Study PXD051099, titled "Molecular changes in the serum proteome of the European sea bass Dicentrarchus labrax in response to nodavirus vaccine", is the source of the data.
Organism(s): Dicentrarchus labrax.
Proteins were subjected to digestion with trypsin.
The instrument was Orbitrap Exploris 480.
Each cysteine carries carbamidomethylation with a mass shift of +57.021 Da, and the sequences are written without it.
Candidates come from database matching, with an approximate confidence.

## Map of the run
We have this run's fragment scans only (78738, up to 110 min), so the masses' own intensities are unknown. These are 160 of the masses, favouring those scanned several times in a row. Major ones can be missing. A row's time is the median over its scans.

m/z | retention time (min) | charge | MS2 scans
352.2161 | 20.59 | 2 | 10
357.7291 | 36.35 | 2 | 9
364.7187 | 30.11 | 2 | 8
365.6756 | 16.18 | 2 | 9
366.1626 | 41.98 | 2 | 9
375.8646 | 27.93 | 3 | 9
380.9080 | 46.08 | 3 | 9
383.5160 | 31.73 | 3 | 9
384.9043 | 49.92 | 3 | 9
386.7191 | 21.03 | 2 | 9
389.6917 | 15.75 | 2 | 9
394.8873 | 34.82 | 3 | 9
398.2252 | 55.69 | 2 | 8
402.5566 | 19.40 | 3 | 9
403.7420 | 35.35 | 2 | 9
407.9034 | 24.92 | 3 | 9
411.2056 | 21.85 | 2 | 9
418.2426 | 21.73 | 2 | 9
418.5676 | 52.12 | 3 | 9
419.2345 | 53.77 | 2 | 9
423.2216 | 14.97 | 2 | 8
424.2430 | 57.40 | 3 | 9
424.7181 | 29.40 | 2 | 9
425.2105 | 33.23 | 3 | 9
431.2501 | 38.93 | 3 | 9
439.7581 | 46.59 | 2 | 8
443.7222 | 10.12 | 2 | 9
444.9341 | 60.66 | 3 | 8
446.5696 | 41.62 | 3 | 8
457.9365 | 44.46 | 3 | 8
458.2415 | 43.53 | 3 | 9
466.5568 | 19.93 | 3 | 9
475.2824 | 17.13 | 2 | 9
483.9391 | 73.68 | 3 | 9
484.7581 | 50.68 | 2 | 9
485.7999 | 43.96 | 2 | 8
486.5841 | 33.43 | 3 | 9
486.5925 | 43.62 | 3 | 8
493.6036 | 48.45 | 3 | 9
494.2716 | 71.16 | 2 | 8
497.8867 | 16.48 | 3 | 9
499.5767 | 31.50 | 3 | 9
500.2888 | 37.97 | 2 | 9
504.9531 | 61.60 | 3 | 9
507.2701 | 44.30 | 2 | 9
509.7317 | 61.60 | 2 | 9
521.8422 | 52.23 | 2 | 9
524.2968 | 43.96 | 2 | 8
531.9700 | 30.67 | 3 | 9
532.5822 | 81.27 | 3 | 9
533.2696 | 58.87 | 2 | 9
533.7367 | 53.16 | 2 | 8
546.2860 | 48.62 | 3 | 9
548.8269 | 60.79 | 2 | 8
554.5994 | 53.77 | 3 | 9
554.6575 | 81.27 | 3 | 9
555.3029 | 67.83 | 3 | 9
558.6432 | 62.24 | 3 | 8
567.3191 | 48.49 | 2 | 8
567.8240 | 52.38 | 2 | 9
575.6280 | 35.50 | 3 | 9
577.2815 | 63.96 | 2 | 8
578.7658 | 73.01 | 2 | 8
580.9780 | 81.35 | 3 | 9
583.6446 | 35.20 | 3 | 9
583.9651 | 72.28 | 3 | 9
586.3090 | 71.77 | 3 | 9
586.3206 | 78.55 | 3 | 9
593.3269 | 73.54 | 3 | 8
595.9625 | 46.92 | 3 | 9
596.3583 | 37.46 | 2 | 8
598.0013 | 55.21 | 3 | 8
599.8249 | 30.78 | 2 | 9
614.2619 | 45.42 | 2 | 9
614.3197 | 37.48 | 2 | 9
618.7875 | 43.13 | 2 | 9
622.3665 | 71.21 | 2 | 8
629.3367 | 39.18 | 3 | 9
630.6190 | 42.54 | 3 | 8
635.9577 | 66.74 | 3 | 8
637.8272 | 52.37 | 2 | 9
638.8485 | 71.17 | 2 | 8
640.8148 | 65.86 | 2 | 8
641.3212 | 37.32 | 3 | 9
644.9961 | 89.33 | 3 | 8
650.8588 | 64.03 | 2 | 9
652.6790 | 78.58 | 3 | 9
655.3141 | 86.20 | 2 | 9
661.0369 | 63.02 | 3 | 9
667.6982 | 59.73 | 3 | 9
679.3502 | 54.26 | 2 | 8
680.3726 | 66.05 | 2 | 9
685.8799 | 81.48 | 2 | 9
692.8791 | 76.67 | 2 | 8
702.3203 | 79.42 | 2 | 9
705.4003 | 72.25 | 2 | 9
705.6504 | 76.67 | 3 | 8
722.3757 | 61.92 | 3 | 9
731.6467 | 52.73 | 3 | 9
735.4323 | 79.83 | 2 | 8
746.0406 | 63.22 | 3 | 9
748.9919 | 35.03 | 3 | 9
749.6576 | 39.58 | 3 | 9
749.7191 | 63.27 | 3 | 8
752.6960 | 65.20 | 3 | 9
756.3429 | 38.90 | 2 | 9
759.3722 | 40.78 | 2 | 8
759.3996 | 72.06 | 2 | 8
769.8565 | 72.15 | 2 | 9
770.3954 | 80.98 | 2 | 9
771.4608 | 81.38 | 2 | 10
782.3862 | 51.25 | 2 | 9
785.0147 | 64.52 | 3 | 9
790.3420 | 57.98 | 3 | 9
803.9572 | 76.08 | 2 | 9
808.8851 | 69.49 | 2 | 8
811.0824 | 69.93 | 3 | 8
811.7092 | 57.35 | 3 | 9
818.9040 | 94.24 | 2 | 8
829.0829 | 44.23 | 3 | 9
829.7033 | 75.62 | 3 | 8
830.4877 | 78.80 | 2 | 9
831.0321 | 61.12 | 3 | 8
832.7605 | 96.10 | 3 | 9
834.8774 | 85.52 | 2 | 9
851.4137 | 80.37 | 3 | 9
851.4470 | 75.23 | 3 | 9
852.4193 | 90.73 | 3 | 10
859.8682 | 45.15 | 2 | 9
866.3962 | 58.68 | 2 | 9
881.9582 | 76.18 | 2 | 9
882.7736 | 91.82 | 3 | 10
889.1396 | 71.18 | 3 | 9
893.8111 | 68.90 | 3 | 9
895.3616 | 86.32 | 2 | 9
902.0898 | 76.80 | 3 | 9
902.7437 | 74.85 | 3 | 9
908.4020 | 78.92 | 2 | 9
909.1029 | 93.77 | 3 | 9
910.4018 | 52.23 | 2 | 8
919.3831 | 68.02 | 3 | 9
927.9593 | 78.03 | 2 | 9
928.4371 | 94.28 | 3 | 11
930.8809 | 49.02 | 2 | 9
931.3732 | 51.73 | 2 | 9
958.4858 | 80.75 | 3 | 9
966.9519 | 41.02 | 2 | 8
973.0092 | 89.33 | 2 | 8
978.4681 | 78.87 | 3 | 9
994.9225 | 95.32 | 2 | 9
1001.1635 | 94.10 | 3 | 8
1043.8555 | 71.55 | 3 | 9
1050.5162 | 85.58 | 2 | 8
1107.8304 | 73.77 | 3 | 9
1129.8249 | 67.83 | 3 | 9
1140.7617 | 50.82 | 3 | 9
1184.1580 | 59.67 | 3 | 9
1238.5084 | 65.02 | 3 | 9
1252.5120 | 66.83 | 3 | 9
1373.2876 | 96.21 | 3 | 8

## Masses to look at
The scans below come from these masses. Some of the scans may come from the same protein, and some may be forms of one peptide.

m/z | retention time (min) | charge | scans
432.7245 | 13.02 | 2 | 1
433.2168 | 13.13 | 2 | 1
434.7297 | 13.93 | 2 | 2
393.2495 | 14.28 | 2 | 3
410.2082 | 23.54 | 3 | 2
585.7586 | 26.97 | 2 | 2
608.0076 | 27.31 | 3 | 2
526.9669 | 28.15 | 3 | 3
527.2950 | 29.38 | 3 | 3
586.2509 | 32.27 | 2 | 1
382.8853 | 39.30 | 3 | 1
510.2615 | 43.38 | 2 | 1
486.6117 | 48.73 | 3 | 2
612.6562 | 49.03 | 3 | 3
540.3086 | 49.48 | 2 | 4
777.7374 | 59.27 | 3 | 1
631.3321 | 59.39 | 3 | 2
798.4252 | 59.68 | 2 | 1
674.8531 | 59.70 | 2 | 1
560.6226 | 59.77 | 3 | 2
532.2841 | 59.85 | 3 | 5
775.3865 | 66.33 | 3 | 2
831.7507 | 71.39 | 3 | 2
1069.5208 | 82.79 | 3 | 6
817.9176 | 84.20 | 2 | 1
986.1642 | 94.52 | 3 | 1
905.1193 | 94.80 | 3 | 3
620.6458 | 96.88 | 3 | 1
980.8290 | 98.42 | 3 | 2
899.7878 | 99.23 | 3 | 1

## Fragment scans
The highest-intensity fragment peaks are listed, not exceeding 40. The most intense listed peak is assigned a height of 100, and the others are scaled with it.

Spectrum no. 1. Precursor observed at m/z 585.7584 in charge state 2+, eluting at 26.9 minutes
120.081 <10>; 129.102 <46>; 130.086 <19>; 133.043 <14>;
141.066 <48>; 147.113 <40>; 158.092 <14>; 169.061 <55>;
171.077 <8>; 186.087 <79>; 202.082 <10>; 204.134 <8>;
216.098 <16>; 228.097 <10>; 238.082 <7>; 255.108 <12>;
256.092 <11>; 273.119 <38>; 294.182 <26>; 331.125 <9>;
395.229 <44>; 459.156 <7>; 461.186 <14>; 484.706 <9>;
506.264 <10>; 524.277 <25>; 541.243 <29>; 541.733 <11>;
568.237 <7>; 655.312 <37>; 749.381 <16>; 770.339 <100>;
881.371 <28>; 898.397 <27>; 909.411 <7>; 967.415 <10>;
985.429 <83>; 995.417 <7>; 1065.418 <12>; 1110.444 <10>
Fragment annotation:
120.081  immonium F
129.102  y1-H2O
130.086  y1-NH3
147.113  y1
158.092  a2
169.061  b2-NH3
186.087  b2
202.082  internal NS
216.098  internal SQ
255.108  b3-H2O
256.092  b3-NH3
273.119  b3
294.182  y2
331.125  internal SQD
395.229  y3
484.706  y8-NH3++
506.264  y4-H2O
524.277  y4
655.312  y5
770.339  y6
881.371  y7-NH3
898.397  y7
967.415  y8-H2O
985.429  y8
Best match: ANSQDMETFK, 99%
Protein: Inter-alpha-trypsin inhibitor heavy chain 2 (itih2, A0A8C4NZU9)

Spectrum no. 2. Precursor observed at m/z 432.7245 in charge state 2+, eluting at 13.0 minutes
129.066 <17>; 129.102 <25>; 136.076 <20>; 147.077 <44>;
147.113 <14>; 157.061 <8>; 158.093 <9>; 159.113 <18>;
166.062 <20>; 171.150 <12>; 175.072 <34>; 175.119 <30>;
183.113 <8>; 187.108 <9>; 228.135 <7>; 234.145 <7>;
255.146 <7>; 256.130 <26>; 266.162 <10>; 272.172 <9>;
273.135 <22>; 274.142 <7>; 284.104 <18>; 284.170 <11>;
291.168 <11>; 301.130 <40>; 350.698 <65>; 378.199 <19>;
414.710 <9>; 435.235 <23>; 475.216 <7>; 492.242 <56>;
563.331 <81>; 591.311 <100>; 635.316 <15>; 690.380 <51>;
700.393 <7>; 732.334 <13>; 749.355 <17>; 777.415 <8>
Fragment annotation:
129.102  y1-H2O
147.077  a2
147.113  y1
157.061  b2-H2O
159.113  internal SV-CO
175.072  b2
187.108  internal SV
234.145  y2
256.130  b3-H2O
274.142  b3
291.168  y3
378.199  y4
475.216  y5-NH3
492.242  y5
591.311  y6
690.380  y7
777.415  y8
Best match: SSVVNSGSK, 99%
Protein: Inter-alpha-trypsin inhibitor heavy chain 2 (itih2, A0A8C4NZU9)

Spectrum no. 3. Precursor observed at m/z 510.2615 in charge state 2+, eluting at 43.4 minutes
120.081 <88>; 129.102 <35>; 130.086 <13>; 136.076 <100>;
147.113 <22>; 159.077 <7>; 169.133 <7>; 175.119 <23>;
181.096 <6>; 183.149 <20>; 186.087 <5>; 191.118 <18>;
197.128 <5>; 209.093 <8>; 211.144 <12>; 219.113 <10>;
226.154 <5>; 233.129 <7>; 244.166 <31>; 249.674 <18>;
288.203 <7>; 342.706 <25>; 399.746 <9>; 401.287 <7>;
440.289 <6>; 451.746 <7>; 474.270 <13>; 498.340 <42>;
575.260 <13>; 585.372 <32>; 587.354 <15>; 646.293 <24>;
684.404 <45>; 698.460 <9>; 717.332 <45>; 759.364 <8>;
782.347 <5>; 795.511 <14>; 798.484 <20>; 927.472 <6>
Fragment annotation:
136.076  immonium Y
175.119  y1
342.706  y6++
474.270  y4
587.354  y5
684.404  y6
Best match: GDYPLEAVR, 99%
Protein: Pyruvate kinase (A0A8C4F4K6)
Probable second peptide in the scan: EPGATHAAPLSPILR (3+, m/z 510.62): y2 288.203, y3 401.287, y4 498.340, y5 585.372, y6 698.460, y7 795.511

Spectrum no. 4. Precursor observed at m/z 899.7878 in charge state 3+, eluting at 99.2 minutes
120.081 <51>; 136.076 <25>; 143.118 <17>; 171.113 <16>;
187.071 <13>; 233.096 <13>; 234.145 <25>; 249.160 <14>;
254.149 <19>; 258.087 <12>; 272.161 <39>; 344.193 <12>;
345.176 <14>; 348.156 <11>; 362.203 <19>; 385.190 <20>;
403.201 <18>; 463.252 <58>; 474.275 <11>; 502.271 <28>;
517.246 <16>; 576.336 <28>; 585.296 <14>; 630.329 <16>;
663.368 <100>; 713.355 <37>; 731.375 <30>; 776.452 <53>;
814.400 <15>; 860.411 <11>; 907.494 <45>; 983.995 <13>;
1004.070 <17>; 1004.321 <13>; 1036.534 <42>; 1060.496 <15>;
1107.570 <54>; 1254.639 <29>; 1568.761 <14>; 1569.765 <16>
Fragment annotation:
120.081  immonium F
143.118  a2
171.113  b2
187.071  internal GE
233.096  internal TM
234.145  y2
254.149  b3-H2O
272.161  b3
344.193  y3-H2O
345.176  y3-NH3
348.156  internal FAE
362.203  y3
385.190  b4-H2O
403.201  b4
463.252  y4
474.275  a5
502.271  b5
576.336  y5
630.329  b6
663.368  y6
731.375  b7
776.452  y7
907.494  y8
983.995  y18++
1036.534  y9
1107.570  y10
1254.639  y11
1568.761  y14
1569.765  y14 iso1
Best match: GITMVQTPSTLGEQFAEMISLTQSK, 99%
Protein: Inter-alpha-trypsin inhibitor heavy chain 2 (itih2, A0A8C4NZU9)

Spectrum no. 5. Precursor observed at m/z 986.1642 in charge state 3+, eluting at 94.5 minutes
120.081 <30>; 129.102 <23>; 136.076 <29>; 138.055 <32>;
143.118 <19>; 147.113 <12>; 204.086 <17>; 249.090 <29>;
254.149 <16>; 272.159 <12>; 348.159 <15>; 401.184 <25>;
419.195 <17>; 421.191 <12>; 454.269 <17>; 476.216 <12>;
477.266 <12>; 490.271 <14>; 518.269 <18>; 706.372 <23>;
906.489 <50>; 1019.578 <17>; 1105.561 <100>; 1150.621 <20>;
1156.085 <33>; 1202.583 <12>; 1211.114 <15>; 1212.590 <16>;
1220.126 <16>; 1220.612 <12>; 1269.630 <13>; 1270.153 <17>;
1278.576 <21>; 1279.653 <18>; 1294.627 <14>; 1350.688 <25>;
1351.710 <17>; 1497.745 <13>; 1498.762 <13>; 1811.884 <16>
Fragment annotation:
120.081  immonium F
129.102  y1-H2O
143.118  a2
147.113  y1
249.090  internal TM(+15.99)
254.149  b3-H2O
272.159  b3
348.159  internal TM(+15.99)V
401.184  b4-H2O
419.195  b4
454.269  b5-CH4SO
476.216  internal TM(+15.99)VQ
477.266  y4
490.271  a5
518.269  b5
706.372  y6
906.489  y8
1019.578  y9
1105.561  y20++
1150.621  y10
1156.085  y21++
1211.114  y22-H2O++
1220.126  y22++
1269.630  y23++
1279.653  y11
1350.688  y12
1497.745  y13
1811.884  y16
Best match: GITM(+15.99)VQTPSTLGEQFAEMISLTQSKDK, 99%
Protein: Inter-alpha-trypsin inhibitor heavy chain 2 (itih2, A0A8C4NZU9)

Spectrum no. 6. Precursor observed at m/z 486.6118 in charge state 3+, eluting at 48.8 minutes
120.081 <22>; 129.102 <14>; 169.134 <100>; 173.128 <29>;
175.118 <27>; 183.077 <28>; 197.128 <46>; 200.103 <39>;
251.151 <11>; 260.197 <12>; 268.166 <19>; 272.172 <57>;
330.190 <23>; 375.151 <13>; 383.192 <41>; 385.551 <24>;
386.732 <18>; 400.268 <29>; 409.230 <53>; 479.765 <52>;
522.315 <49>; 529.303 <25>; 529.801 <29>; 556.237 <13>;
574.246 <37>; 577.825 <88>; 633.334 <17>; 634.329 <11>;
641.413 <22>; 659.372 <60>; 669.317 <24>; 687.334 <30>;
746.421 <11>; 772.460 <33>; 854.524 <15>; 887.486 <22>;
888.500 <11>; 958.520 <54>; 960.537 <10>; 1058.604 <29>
Fragment annotation:
120.081  immonium F
175.118  y1
183.077  b2-NH3
200.103  b2
383.192  b4-NH3
400.268  y3
529.801  y9++
641.413  y5
854.524  y7
1058.604  y9
Best match: AQSIGFNVQIPKR, 98%
Protein: Inter-alpha-trypsin inhibitor heavy chain 2 (itih2, A0A8C4NZU9)

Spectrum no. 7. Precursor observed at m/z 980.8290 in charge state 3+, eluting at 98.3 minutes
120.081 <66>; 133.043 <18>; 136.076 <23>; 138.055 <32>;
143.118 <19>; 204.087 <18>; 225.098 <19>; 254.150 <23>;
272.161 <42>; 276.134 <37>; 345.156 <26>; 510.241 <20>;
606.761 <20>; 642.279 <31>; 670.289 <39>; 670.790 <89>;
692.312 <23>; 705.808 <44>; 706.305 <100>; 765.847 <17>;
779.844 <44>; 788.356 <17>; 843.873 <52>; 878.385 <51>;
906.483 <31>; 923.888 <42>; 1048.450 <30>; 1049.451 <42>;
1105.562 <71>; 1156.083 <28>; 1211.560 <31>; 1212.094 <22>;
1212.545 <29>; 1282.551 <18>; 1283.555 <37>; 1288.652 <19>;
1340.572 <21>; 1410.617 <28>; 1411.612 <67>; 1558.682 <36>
Against scan 5, this peptide measures about 16.01 Da lighter. Recurring here: scan 5's b3, y8, y20++ and y21++.
Fragment annotation:
120.081  immonium F
143.118  a2
254.150  b3-H2O
272.161  b3
906.483  y8
1105.562  y20++
1156.083  y21++
Best match: GITMVQTPSTLGEQFAEMISLTQSKDK, 60%
Protein: Inter-alpha-trypsin inhibitor heavy chain 2 (itih2, A0A8C4NZU9), if the peptide is right

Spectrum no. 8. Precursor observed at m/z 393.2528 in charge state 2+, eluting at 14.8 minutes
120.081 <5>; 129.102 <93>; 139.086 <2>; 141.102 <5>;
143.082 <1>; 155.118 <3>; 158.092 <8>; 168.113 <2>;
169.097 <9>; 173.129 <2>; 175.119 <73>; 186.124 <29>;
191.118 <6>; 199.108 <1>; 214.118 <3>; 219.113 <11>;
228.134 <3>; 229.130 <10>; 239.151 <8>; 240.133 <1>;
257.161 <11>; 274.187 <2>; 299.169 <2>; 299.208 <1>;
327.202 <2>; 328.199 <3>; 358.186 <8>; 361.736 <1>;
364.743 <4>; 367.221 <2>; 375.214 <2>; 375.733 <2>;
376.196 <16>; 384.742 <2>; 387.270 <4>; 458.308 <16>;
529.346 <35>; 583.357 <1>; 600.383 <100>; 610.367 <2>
Fragment annotation:
143.082  internal AA
158.092  y1-NH3
168.113  b2-H2O
169.097  b2-NH3
175.119  y1
186.124  b2
191.118  b5-H2O++
214.118  internal AAA
239.151  b3-H2O
240.133  b3-NH3
257.161  b3
274.187  y2
327.202  internal AAAI
328.199  b4
364.743  y7++
384.742  p-NH3++
387.270  y3
458.308  y4
529.346  y5
583.357  y6-NH3
600.383  y6
Best match: GKAAAIVR, 99%
Protein: Inter-alpha-trypsin inhibitor heavy chain 2 (itih2, A0A8C4NZU9)

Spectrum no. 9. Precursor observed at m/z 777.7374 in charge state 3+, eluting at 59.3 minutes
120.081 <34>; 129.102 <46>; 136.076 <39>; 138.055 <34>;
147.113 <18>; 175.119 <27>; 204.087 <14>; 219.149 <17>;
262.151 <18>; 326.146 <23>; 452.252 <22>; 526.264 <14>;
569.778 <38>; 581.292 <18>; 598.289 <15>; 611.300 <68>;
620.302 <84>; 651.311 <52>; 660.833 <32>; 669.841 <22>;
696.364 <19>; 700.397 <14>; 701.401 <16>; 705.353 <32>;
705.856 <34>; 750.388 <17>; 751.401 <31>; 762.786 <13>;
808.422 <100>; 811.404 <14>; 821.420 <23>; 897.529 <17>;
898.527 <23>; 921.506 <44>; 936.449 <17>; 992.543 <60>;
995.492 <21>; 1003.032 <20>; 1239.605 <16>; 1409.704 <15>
Fragment annotation:
120.081  immonium F
129.102  y1-H2O
147.113  y1
326.146  b3
452.252  y4
569.778  b10++
581.292  y5
611.300  b11-H2O++
620.302  b11++
660.833  b12-H2O++
669.841  b12++
705.353  b13++
705.856  b13++ iso1
751.401  y7
808.422  y8
811.404  b7
921.506  y9
992.543  y10
1003.032  y19++
1239.605  b11
1409.704  b13
Best match: TSHLTRDPTETVAIGAVEASFK isolated at M+1, 99%
Protein: Pyruvate kinase (A0A8C4F4K6)

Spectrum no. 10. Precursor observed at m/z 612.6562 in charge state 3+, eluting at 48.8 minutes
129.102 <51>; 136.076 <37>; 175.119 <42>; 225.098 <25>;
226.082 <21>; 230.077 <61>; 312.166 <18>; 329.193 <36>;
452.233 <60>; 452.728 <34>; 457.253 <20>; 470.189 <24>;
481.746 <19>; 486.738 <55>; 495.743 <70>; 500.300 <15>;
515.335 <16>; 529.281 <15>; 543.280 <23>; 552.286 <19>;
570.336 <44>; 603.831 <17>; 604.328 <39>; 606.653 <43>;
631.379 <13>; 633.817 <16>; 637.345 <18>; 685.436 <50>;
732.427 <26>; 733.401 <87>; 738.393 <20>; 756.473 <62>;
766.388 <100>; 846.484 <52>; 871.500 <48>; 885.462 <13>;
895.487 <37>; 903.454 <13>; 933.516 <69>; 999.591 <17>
Fragment annotation:
136.076  immonium Y
175.119  y1
225.098  internal HS
312.166  y3-NH3
329.193  y3
457.253  y4
486.738  b8-H2O++
495.743  b8++
543.280  b9-H2O++
552.286  b9++
570.336  y5
606.653  p-H2O+++
633.817  b10++
637.345  b5
733.401  y6
738.393  a6
766.388  b6
846.484  y7
903.454  b7
933.516  y8
Best match: RLGFYEHSLYLQPGR, 99%
Protein: Inter-alpha-trypsin inhibitor heavy chain 2 (itih2, A0A8C4NZU9)

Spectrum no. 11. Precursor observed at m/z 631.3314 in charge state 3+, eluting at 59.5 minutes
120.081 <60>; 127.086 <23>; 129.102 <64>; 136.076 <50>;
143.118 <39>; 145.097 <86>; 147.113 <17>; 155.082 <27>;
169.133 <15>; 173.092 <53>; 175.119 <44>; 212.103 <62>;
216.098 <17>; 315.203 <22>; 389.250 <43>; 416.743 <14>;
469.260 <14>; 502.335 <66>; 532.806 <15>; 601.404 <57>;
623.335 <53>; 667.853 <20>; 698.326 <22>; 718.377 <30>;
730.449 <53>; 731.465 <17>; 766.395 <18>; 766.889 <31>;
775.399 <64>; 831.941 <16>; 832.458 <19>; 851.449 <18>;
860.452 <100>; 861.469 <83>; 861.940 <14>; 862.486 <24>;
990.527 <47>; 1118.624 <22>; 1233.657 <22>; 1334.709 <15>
Fragment annotation:
145.097  a2
155.082  b2-H2O
173.092  b2
175.119  y1
212.103  b3-H2O
216.098  internal NT
389.250  y3
502.335  y4
601.404  y5
667.853  y11++
718.377  y12++
730.449  y6
766.395  y13-H2O++
766.889  y13-NH3++
775.399  y13++
831.941  y14++
851.449  y15-H2O++
860.452  y15++
990.527  y8
1118.624  y9
1233.657  y10
1334.709  y11
Best match: TAGLNTTDKEMEVLTLR, 99%
Protein: Fibroblast growth factor receptor (A0A8C4IPN2)

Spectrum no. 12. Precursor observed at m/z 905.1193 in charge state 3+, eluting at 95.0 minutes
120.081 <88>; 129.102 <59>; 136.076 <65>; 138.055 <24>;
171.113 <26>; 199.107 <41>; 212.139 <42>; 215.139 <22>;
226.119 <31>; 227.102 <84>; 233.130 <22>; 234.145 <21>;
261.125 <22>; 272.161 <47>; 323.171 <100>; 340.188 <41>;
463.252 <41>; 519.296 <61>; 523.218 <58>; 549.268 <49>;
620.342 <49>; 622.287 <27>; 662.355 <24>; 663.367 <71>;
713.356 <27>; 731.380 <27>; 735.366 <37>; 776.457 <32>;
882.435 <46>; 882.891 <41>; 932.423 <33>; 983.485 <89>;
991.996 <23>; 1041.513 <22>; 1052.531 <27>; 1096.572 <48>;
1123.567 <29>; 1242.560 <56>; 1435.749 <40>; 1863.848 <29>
Against scan 4, the neutral mass is about 15.99 Da heavier. Recurring here: scan 4's b2, b3, b7, y2, y4, y6 and y7. Shifted by that mass, divided by the ion's charge: that scan's y9 to 1052.531, y10 to 1123.567, y18++ to 991.996.
Fragment annotation:
120.081  immonium F
129.102  y1-H2O
171.113  b2
234.145  y2
272.161  b3
463.252  y4
663.367  y6
731.380  b7
776.457  y7
983.485  y18-NH3++
991.996  y18++
1052.531  y9
1123.567  y10
Best match: GITMVQTPSTLGEQFAEM(+15.99)ISLTQSK, 90%
Protein: Inter-alpha-trypsin inhibitor heavy chain 2 (itih2, A0A8C4NZU9)

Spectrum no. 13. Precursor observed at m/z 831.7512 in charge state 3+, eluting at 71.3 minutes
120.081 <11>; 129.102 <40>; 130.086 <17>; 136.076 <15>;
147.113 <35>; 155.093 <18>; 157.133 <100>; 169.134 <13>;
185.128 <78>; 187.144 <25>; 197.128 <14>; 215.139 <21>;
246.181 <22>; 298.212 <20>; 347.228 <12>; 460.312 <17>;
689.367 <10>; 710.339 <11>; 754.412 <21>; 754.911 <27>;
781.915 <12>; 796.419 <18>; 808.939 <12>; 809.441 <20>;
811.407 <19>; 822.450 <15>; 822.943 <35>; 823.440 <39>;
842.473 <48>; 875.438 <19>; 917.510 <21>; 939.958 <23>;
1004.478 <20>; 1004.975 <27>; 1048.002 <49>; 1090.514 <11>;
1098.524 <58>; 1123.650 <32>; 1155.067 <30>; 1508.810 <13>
Fragment annotation:
120.081  immonium F
129.102  y1-H2O
130.086  y1-NH3
147.113  y1
157.133  a2
185.128  b2
187.144  internal LT-CO
197.128  internal LT-H2O
215.139  internal LT
246.181  y2
298.212  b3
347.228  y3
460.312  y4
689.367  y12++
811.407  y14++
875.438  y15++
917.510  y8
939.958  y16++
1004.478  y17++
1004.975  y17++ iso1
1048.002  y18++
1098.524  y19++
1155.067  y20++
Best match: AILTSEEQEDFEAIRGEDITVK, 99%
Protein: Inter-alpha-trypsin inhibitor heavy chain 2 (itih2, A0A8C4NZU9)

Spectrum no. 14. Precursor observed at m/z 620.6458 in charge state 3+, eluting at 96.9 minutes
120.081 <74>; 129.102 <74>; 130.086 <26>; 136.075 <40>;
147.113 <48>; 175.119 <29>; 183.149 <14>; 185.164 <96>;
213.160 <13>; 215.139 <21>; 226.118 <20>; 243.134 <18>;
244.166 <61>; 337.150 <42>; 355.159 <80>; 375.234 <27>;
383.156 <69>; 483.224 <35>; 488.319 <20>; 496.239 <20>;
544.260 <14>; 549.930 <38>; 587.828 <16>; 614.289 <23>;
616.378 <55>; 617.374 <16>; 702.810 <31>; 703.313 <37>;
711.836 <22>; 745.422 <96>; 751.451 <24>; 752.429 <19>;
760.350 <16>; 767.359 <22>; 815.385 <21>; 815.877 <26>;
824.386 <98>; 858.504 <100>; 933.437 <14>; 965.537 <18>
Fragment annotation:
120.081  immonium F
129.102  y1-H2O
130.086  y1-NH3
136.075  immonium Y
147.113  y1
185.164  a2
213.160  b2
244.166  y2
549.930  y13+++
711.836  y11++
815.385  y13-H2O++
815.877  y13-NH3++
824.386  y13++
Best match: LVPQFQVDVYIFEPK plus a calcium ion in place of two protons (+37.947 Da), site not determined, 40%
Protein: Inter-alpha-trypsin inhibitor heavy chain 2 (itih2, A0A8C4NZU9), if the peptide is right

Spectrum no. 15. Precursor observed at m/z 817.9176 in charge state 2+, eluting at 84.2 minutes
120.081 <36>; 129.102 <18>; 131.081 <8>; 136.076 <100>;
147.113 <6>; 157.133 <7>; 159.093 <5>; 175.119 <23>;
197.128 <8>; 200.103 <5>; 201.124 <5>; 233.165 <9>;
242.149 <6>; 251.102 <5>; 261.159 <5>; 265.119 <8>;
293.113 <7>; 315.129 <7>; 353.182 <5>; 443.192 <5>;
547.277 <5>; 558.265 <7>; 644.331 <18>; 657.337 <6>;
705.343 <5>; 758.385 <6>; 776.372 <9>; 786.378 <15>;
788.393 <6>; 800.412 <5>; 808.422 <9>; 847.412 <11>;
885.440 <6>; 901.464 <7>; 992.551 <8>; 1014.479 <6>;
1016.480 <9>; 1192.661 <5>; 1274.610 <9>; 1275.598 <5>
Fragment annotation:
120.081  immonium F
129.102  y1-H2O
147.113  y1
808.422  y8
992.551  y10
1192.661  y12
Best match: DPTETVAIGAVEASFK, 90%
Protein: Pyruvate kinase (A0A8C4F4K6)

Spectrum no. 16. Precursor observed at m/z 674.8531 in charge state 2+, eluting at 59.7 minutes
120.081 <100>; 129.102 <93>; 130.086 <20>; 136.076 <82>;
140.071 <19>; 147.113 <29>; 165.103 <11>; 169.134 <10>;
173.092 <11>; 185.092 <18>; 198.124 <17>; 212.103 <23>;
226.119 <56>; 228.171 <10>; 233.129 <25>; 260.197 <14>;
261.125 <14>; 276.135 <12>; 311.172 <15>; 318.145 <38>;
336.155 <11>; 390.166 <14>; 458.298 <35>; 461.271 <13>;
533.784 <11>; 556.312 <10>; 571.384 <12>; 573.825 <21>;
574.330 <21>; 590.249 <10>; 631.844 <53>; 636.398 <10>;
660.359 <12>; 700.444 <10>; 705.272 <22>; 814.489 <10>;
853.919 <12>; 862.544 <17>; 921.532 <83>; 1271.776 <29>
Fragment annotation:
129.102  y1-H2O
130.086  y1-NH3
147.113  y1
260.197  y2
461.271  y7++
573.825  y9++
574.330  y4
921.532  y7
Best match: SDPQPHIQWLK, 99%
Protein: Fibroblast growth factor receptor (A0A8C4IPN2)

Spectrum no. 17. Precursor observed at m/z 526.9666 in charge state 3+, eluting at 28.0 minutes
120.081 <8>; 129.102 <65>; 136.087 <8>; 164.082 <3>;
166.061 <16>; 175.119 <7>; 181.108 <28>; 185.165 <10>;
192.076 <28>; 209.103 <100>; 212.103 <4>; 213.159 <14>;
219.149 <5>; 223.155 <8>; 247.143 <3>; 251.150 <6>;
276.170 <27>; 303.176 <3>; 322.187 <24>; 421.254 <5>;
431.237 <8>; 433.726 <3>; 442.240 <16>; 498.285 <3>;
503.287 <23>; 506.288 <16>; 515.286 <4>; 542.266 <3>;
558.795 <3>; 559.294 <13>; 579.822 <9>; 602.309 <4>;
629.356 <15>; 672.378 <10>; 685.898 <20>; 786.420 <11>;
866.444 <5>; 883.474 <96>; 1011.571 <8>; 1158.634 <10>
Fragment annotation:
120.081  immonium F
175.119  y1
181.108  a2
185.165  internal IV-CO
209.103  b2
212.103  internal PN
213.159  internal IV
219.149  internal VF-CO
223.155  internal HI-CO
247.143  internal VF
251.150  internal HI
276.170  internal FK
303.176  y2
322.187  b3
421.254  b4
431.237  y3
433.726  y7-NH3++
442.240  y7++
503.287  y12+++
506.288  y8++
542.266  y4-NH3
559.294  y4
579.822  y9++
629.356  y10++
672.378  y5
685.898  y11++
786.420  y6
866.444  y7-NH3
883.474  y7
1011.571  y8
1158.634  y9
Best match: AHIVFKPNLQQQR, 99%
Protein: Inter-alpha-trypsin inhibitor heavy chain 2 (itih2, A0A8C4NZU9)

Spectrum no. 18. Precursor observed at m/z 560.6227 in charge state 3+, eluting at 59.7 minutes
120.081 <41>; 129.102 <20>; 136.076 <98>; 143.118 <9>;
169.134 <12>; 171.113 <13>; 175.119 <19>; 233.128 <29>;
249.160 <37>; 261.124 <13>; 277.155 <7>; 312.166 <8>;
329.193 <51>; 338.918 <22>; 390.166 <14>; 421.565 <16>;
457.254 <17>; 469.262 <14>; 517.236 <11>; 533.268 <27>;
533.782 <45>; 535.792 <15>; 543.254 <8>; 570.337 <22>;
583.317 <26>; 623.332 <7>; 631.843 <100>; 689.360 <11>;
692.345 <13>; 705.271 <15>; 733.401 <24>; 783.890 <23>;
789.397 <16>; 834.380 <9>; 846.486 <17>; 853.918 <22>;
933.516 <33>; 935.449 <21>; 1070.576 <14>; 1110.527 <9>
Against scan 10, this peptide measures about 156.10 Da lighter. The peaks in common include scan 10's y1, y3, y4, y5, y6, y7 and y8.
Fragment annotation:
120.081  immonium F
136.076  immonium Y
143.118  a2
171.113  b2
175.119  y1
249.160  internal LY-CO
277.155  internal LY
312.166  y3-NH3
329.193  y3
457.254  y4
535.792  y9++
570.337  y5
733.401  y6
783.890  y13++
834.380  b7
846.486  y7
933.516  y8
1070.576  y9
1110.527  b9
Best match: LGFYEHSLYLQPGR, 99%
Protein: Inter-alpha-trypsin inhibitor heavy chain 2 (itih2, A0A8C4NZU9)

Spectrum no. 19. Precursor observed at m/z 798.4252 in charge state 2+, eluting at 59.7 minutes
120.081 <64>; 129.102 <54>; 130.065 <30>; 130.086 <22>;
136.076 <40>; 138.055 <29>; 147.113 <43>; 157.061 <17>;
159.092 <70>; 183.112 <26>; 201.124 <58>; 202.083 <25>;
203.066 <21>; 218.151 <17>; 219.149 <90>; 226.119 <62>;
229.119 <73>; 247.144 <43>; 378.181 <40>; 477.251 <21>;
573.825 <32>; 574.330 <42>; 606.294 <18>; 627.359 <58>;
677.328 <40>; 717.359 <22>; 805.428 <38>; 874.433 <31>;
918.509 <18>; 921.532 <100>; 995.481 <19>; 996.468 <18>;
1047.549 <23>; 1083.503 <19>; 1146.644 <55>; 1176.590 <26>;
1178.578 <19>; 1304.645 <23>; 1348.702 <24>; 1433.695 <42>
Fragment annotation:
120.081  immonium F
129.102  y1-H2O
130.086  y1-NH3
147.113  y1
159.092  immonium W
219.149  a2
247.144  b2
573.825  y9++
574.330  y4
921.532  y7
1146.644  y9
1348.702  y11
Best match: VFSDPQPHIQWLK isolated at M+1, 80%
Protein: Fibroblast growth factor receptor (A0A8C4IPN2), if the peptide is right

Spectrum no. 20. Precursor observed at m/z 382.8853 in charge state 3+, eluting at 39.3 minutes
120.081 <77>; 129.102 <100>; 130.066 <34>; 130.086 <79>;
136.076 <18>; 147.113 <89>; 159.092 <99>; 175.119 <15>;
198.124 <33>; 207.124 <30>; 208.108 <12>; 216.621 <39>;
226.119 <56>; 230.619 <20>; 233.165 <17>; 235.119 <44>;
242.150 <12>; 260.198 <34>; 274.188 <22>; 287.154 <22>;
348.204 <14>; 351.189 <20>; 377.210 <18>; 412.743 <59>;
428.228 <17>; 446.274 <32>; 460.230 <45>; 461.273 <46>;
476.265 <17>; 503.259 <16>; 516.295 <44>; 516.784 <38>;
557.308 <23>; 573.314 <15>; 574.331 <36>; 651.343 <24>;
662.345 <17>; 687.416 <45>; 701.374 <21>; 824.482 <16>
Relative to scan 16, this peptide measures about 202.06 Da lighter. Recurring here: scan 16's y1, y2, y4 and y7++.
Fragment annotation:
129.102  y1-H2O
130.086  y1-NH3
147.113  y1
159.092  immonium W
198.124  a2
207.124  internal PH-CO
208.108  b2-H2O
226.119  b2
230.619  b4++
235.119  internal PH
242.150  internal IQ
260.198  y2
348.204  internal PHI
351.189  b6++
377.210  p-NH3+++
412.743  y6++
428.228  internal IQW
446.274  y3
460.230  b4
461.273  y7++
476.265  internal QPHI
516.784  y8-NH3++
557.308  y4-NH3
573.314  b5
574.331  y4
662.345  internal PHIQW
687.416  y5
701.374  b6
824.482  y6
Best match: PQPHIQWLK, 99%
Protein: Fibroblast growth factor receptor (A0A8C4IPN2)

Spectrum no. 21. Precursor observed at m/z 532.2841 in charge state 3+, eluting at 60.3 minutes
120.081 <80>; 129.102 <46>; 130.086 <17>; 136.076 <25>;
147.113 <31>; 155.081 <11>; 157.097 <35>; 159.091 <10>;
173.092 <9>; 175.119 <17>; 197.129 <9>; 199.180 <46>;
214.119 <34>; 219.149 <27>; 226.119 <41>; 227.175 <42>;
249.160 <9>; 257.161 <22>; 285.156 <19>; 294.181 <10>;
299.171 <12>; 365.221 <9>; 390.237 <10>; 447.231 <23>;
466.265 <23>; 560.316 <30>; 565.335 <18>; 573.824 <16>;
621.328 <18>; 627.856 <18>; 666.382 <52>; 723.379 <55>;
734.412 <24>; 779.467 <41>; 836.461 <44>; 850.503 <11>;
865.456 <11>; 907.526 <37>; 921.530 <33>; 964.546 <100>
Compared with scan 16, this peptide measures about 246.14 Da heavier. The peaks in common include that scan's y1, y7 and y9++.
Fragment annotation:
120.081  immonium F
129.102  y1-H2O
130.086  y1-NH3
147.113  y1
159.091  immonium W
219.149  a2
573.824  y9++
921.530  y7
Best match: VFSDPQPHIQWLK, 90%
Protein: Fibroblast growth factor receptor (A0A8C4IPN2)
Probable second peptide in the scan: VGGALTVTAFK (2+, m/z 532.31): b2 157.097, b3 214.119, b4 285.156, y2 294.181, y3 365.221, y4 466.265, y5 565.335, y6 666.382, y7 779.467, y8 850.503, y9 907.526, y10 964.546

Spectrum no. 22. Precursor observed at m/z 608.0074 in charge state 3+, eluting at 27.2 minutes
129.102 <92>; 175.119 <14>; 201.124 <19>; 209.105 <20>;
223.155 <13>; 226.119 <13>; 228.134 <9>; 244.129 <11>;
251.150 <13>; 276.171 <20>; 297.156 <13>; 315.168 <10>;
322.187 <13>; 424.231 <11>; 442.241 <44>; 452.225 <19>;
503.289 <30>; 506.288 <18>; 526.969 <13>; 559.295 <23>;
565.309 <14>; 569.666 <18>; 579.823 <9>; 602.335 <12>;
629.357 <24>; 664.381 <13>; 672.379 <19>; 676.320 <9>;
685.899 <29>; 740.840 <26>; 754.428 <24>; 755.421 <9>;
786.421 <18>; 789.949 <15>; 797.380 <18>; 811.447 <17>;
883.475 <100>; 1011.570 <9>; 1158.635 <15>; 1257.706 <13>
Compared with scan 17, the neutral mass is about 243.12 Da heavier. The peaks in common include scan 17's y7++, y8, y8++, y9, y9++, y10++, y11++ and y12+++. Shifted by that mass: that scan's b2 to 452.225 (b4 here), b3 to 565.309 (b5 here), b4 to 664.381 (b6 here).
Fragment annotation:
175.119  y1
209.105  internal AH
223.155  internal HI-CO
226.119  b2-H2O
228.134  internal NL
244.129  b2
251.150  internal HI
276.171  internal FK
297.156  b3-H2O
315.168  b3
322.187  internal AHI
424.231  a4
442.241  y7++
452.225  b4
503.289  y12+++
506.288  y8++
526.969  y13+++
559.295  y4
565.309  b5
569.666  y14+++
579.823  y9++
602.335  p-NH3+++
629.357  y10++
664.381  b6
672.379  y5
685.899  y11++
754.428  y12++
786.421  y6
789.949  y13++
811.447  b7
883.475  y7
1011.570  y8
1158.635  y9
1257.706  y10
Best match: DKAHIVFKPNLQQQR, 99%
Protein: Inter-alpha-trypsin inhibitor heavy chain 2 (itih2, A0A8C4NZU9)

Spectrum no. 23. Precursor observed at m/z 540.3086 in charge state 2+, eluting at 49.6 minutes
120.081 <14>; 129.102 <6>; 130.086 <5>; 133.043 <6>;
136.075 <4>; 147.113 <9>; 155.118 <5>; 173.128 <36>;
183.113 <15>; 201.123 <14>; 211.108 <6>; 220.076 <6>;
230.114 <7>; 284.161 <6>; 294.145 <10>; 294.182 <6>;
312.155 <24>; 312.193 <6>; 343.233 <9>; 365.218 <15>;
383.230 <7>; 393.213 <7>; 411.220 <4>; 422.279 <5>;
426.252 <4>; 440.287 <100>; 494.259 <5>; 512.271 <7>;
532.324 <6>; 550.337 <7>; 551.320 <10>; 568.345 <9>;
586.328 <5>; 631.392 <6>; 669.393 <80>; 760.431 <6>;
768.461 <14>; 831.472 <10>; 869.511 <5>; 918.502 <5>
Fragment annotation:
129.102  y1-H2O
130.086  y1-NH3
147.113  y1
173.128  internal TV-CO
183.113  internal TV-H2O
201.123  internal TV
284.161  a3
294.145  b3-H2O
294.182  internal PVP
312.155  b3
343.233  y3
422.279  y4-H2O
440.287  y4
494.259  b5-H2O
512.271  b5
551.320  y5-NH3
568.345  y5
768.461  y7
Best match: (-17.03)-QTVSLQPVPK, 85% or (-17.03)-QVTSLQPVPK, 10%
Protein: CDK-activating kinase assembly factor MAT1 (mnat1, A0A8P4KET5)
Probable second peptide in the scan: CSAEVLFPR (2+, m/z 539.77): y4 532.324, y5 631.392, y6 760.431, y7 831.472, y8 918.502

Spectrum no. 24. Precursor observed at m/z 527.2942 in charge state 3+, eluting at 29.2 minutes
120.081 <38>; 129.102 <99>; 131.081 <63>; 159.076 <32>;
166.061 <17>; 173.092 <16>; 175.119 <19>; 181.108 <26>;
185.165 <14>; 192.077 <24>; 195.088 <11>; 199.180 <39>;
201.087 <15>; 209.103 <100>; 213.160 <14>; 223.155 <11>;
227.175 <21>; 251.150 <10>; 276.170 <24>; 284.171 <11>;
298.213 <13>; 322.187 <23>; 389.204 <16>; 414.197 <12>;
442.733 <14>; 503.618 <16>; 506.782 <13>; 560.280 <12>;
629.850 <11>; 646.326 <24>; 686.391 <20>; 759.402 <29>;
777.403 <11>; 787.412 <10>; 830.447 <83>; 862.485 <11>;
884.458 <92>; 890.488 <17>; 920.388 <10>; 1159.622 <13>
Fragment annotation:
120.081  immonium F
175.119  y1
181.108  a2
209.103  b2
322.187  b3
442.733  y7++
503.618  y12+++
506.782  y8++
560.280  y4
629.850  y10++
686.391  y11++
787.412  y6
884.458  y7
890.488  b8-NH3
1159.622  y9
Best match: AHIVFKPNLQQQ(+0.98)R, 40% or AHIVFKPNLQQ(+0.98)QR, 35% or AHIVFKPNLQ(+0.98)QQR, 25%
Protein: Inter-alpha-trypsin inhibitor heavy chain 2 (itih2, A0A8C4NZU9)

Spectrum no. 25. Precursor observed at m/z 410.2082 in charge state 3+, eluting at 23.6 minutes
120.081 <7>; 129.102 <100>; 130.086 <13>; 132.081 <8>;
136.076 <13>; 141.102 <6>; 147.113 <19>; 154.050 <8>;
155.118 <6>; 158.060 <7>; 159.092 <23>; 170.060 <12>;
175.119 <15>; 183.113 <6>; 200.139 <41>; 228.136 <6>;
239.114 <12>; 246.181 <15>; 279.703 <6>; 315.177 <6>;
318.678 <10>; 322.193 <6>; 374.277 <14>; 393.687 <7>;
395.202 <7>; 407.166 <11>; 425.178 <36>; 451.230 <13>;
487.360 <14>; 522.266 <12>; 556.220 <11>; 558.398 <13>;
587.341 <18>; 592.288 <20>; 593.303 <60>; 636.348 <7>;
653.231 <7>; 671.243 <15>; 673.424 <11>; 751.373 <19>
Fragment annotation:
120.081  immonium F
136.076  immonium Y
159.092  immonium W
175.119  y1
318.678  y5++
451.230  y3
636.348  y5
751.373  y6
Best match: WYKN(+0.98)GKEFR, 90%
Protein: Fibroblast growth factor receptor (A0A8C4IPN2)

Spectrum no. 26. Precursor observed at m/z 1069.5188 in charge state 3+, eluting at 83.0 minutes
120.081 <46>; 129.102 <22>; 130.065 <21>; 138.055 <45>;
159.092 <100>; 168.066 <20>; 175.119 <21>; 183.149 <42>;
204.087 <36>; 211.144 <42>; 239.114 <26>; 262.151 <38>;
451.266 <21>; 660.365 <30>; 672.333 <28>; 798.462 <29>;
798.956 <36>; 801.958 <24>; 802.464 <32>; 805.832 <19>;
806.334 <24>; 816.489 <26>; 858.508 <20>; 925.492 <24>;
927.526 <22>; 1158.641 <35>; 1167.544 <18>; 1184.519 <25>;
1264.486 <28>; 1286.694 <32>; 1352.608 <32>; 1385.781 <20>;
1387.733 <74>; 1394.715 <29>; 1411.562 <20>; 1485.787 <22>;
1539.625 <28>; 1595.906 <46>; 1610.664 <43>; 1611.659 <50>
Fragment annotation: -
Best match: no reliable match

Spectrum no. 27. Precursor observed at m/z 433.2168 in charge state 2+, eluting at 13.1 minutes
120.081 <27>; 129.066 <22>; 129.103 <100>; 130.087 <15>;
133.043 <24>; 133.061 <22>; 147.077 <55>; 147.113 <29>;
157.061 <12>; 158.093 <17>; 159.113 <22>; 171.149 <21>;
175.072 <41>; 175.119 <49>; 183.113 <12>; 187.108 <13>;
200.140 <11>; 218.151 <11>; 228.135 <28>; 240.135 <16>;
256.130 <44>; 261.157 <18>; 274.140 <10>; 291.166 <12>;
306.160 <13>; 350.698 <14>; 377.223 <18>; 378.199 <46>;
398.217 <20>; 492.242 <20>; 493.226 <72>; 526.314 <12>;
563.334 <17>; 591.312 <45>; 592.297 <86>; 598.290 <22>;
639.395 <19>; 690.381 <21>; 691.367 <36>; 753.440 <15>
Compared with scan 2, the neutral mass is about 0.98 Da heavier. Recurring here: that scan's b2, b3, y1, y3 and y4. Moved by the same mass: scan 2's y5 to 493.226, y6 to 592.297, y7 to 691.367.
Fragment annotation:
129.103  y1-H2O
130.087  y1-NH3
147.077  a2
147.113  y1
157.061  b2-H2O
159.113  internal SV-CO
175.072  b2
187.108  internal SV
256.130  b3-H2O
274.140  b3
291.166  y3
378.199  y4
493.226  y5
592.297  y6
691.367  y7
Best match: SSVVN(+0.98)SGSK, 99%
Protein: Inter-alpha-trypsin inhibitor heavy chain 2 (itih2, A0A8C4NZU9)

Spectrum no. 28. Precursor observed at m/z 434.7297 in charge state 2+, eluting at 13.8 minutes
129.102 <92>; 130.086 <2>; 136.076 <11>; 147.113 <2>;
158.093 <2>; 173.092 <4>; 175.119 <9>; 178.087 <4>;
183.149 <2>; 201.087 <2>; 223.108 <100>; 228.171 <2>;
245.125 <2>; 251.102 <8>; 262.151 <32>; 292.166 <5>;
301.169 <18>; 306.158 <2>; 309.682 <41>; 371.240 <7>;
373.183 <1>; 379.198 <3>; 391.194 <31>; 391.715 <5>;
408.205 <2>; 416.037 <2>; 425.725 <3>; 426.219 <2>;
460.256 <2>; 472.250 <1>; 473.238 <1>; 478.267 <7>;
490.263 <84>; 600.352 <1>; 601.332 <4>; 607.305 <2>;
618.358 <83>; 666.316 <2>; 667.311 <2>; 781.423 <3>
Fragment annotation:
136.076  immonium Y
158.093  y1-NH3
175.119  y1
223.108  a2
228.171  internal KV
245.125  y2-NH3
251.102  b2
262.151  y2
292.166  internal YK
301.169  y5-NH3++
309.682  y5++
373.183  y3-H2O
379.198  b3
391.194  y3
425.725  p-H2O++
426.219  p-NH3++
460.256  b4-H2O
472.250  y4-H2O
473.238  y4-NH3
478.267  b4
490.263  y4
600.352  y5-H2O
601.332  y5-NH3
607.305  b5
618.358  y5
781.423  y6
Best match: SYKVESR, 99%
Protein: Inter-alpha-trypsin inhibitor heavy chain 2 (itih2, A0A8C4NZU9)

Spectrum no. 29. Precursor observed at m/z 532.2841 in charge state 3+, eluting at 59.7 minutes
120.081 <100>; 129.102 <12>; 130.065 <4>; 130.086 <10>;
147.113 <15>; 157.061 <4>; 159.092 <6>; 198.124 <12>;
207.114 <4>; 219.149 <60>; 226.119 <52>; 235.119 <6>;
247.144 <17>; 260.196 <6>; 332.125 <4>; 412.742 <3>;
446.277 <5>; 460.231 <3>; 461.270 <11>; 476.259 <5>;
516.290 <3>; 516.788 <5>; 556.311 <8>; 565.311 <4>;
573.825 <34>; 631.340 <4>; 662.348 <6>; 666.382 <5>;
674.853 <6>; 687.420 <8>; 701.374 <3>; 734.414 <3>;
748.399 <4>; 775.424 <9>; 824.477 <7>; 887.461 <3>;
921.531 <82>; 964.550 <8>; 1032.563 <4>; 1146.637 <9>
The same precursor as scan 21. The peaks in common include scan 21's y1, y7 and y9++.
Fragment annotation:
120.081  immonium F
129.102  y1-H2O
130.086  y1-NH3
147.113  y1
159.092  immonium W
198.124  internal PQ-CO
219.149  a2
226.119  internal PQ
235.119  internal PH
247.144  b2
260.196  y2
412.742  y6++
446.277  y3
460.231  internal PQPH
461.270  y7++
476.259  internal QPHI
516.788  y8-NH3++
565.311  y9-NH3++
573.825  y9++
631.340  y10++
674.853  y11++
687.420  y5
701.374  internal PQPHIQ
775.424  internal PHIQWL
824.477  y6
921.531  y7
1032.563  y8-NH3
1146.637  y9
Best match: VFSDPQPHIQWLK, 99%
Protein: Fibroblast growth factor receptor (A0A8C4IPN2)

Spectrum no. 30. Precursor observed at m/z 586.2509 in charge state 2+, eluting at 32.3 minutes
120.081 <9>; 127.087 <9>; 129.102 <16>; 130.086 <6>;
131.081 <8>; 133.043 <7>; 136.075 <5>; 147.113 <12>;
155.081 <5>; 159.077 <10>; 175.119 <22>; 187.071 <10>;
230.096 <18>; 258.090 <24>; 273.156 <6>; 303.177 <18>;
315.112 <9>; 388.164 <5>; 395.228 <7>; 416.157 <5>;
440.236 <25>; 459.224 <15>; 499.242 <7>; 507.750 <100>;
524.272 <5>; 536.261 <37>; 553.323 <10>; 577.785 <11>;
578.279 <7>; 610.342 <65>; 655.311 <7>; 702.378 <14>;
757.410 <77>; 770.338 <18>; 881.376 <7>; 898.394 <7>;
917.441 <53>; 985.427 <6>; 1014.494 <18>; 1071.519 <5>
Relative to scan 1, the neutral mass is about 0.98 Da heavier. Shared peaks include scan 1's y1, y3, y4, y5, y6, y7 and y8. Moved by the same mass: that scan's b2 to 187.071.
Fragment annotation:
120.081  immonium F
129.102  y1-H2O
130.086  y1-NH3
147.113  y1
159.077  a2
187.071  b2
395.228  y3
524.272  y4
655.311  y5
770.338  y6
881.376  y7-NH3
898.394  y7
985.427  y8
Best match: AN(+0.98)SQDMETFK, 90%
Protein: Inter-alpha-trypsin inhibitor heavy chain 2 (itih2, A0A8C4NZU9)

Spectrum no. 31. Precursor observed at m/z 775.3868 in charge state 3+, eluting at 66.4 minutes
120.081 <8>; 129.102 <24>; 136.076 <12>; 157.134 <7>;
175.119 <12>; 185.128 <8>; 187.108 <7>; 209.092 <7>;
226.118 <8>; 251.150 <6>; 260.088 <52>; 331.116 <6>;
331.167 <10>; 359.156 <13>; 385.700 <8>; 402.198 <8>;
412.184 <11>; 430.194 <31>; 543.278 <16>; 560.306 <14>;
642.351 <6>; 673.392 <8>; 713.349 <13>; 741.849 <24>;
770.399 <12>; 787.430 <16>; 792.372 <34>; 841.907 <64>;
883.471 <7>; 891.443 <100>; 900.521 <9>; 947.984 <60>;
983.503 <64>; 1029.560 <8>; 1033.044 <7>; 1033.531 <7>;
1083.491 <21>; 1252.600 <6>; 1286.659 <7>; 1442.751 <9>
Fragment annotation:
136.076  immonium Y
157.134  internal AI-CO
175.119  y1
185.128  internal AI
260.088  b3
359.156  b4
402.198  a5
412.184  b5-H2O
430.194  b5
543.278  b6
642.351  b7
741.849  y13++
770.399  b16++
792.372  y14++
841.907  y15++
891.443  y16++
947.984  y17++
983.503  y18++
1033.044  y19++
1083.491  y10
Best match: SGDVAIVVTGWRPGSGYTNTMR, 99%
Protein: Pyruvate kinase (A0A8C4F4K6)

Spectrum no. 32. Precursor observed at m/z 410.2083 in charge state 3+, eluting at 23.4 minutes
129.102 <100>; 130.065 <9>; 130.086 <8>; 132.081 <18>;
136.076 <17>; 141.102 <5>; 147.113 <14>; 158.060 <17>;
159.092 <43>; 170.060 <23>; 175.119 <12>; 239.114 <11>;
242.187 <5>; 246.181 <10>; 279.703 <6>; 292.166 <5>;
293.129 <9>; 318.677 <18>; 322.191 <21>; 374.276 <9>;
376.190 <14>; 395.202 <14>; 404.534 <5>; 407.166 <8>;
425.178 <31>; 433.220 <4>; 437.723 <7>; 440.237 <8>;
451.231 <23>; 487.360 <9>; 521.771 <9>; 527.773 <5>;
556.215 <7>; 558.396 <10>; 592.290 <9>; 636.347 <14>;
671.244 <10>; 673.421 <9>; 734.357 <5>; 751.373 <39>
The same precursor as scan 25 and at about the same time. Shared peaks include scan 25's y1, y3, y5, y5++ and y6.
Fragment annotation:
136.076  immonium Y
159.092  immonium W
175.119  y1
318.677  y5++
322.191  y2
376.190  y6++
404.534  p-NH3+++
433.220  y3-H2O
440.237  y7++
451.231  y3
521.771  y8++
636.347  y5
751.373  y6
Best match: WYKN(+0.98)GKEFR, 99%
Protein: Fibroblast growth factor receptor (A0A8C4IPN2)

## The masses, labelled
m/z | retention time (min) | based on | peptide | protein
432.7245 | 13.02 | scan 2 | SSVVNSGSK | itih2
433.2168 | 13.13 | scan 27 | SSVVN(+0.98)SGSK | itih2
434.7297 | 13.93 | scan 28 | SYKVESR | itih2
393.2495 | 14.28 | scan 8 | GKAAAIVR | itih2
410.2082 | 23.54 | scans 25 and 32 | WYKN(+0.98)GKEFR | Fibroblast growth factor receptor (A0A8C4IPN2)
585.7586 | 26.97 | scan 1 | ANSQDMETFK | itih2
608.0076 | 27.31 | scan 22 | DKAHIVFKPNLQQQR | itih2
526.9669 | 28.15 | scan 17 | AHIVFKPNLQQQR | itih2
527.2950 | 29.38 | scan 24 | AHIVFKPNLQQQ(+0.98)R (site uncertain) | itih2
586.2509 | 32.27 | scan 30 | AN(+0.98)SQDMETFK | itih2
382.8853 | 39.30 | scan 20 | PQPHIQWLK | Fibroblast growth factor receptor (A0A8C4IPN2)
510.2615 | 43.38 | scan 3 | GDYPLEAVR | Pyruvate kinase (A0A8C4F4K6)
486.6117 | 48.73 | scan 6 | AQSIGFNVQIPKR | itih2
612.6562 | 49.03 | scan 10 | RLGFYEHSLYLQPGR | itih2
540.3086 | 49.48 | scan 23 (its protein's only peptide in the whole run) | (-17.03)-QTVSLQPVPK | mnat1 (rests on one peptide)
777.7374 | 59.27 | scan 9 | TSHLTRDPTETVAIGAVEASFK isolated at M+1 | Pyruvate kinase (A0A8C4F4K6)
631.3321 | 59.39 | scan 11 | TAGLNTTDKEMEVLTLR | Fibroblast growth factor receptor (A0A8C4IPN2)
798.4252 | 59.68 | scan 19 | VFSDPQPHIQWLK isolated at M+1 (uncertain) | Fibroblast growth factor receptor (A0A8C4IPN2), if the peptide is right
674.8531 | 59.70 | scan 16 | SDPQPHIQWLK | Fibroblast growth factor receptor (A0A8C4IPN2)
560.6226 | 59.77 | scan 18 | LGFYEHSLYLQPGR | itih2
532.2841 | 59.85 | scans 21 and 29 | VFSDPQPHIQWLK | Fibroblast growth factor receptor (A0A8C4IPN2)
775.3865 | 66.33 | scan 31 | SGDVAIVVTGWRPGSGYTNTMR | Pyruvate kinase (A0A8C4F4K6)
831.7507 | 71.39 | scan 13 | AILTSEEQEDFEAIRGEDITVK | itih2
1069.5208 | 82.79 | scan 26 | unknown | -
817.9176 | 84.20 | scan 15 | DPTETVAIGAVEASFK | Pyruvate kinase (A0A8C4F4K6)
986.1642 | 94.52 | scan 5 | GITM(+15.99)VQTPSTLGEQFAEMISLTQSKDK | itih2
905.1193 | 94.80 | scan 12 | GITMVQTPSTLGEQFAEM(+15.99)ISLTQSK | itih2
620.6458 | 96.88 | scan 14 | LVPQFQVDVYIFEPK, carrying a calcium ion in place of two protons (+37.947 Da) at an undetermined site (only a guess) | itih2, if the peptide is right
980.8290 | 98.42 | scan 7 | GITMVQTPSTLGEQFAEMISLTQSKDK (uncertain) | itih2, if the peptide is right
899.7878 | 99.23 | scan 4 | GITMVQTPSTLGEQFAEMISLTQSK | itih2

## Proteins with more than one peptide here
- Scans 1, 2, 4, 5, 6, 8, 10, 12, 13, 17, 18, 22, 24, 27, 28 and 30: 12 peptides of Inter-alpha-trypsin inhibitor heavy chain 2 (itih2, A0A8C4NZU9). These scans cover residues 59-87, 99-120, 156-173, 197-211 and 227-266 of its 960 residues. Scans 7 and 14 may belong here too.
- Scans 3, 9, 15 and 31: 4 peptides of Pyruvate kinase (A0A8C4F4K6). These scans cover residues 381-389, 414-435 and 518-539 of its 544 residues.
- Scans 11, 16, 20, 21, 25, 29 and 32: 5 peptides of Fibroblast growth factor receptor (A0A8C4IPN2). These scans cover residues 156-164, 244-256 and 278-294 of its 749 residues. Scan 19 may belong here too.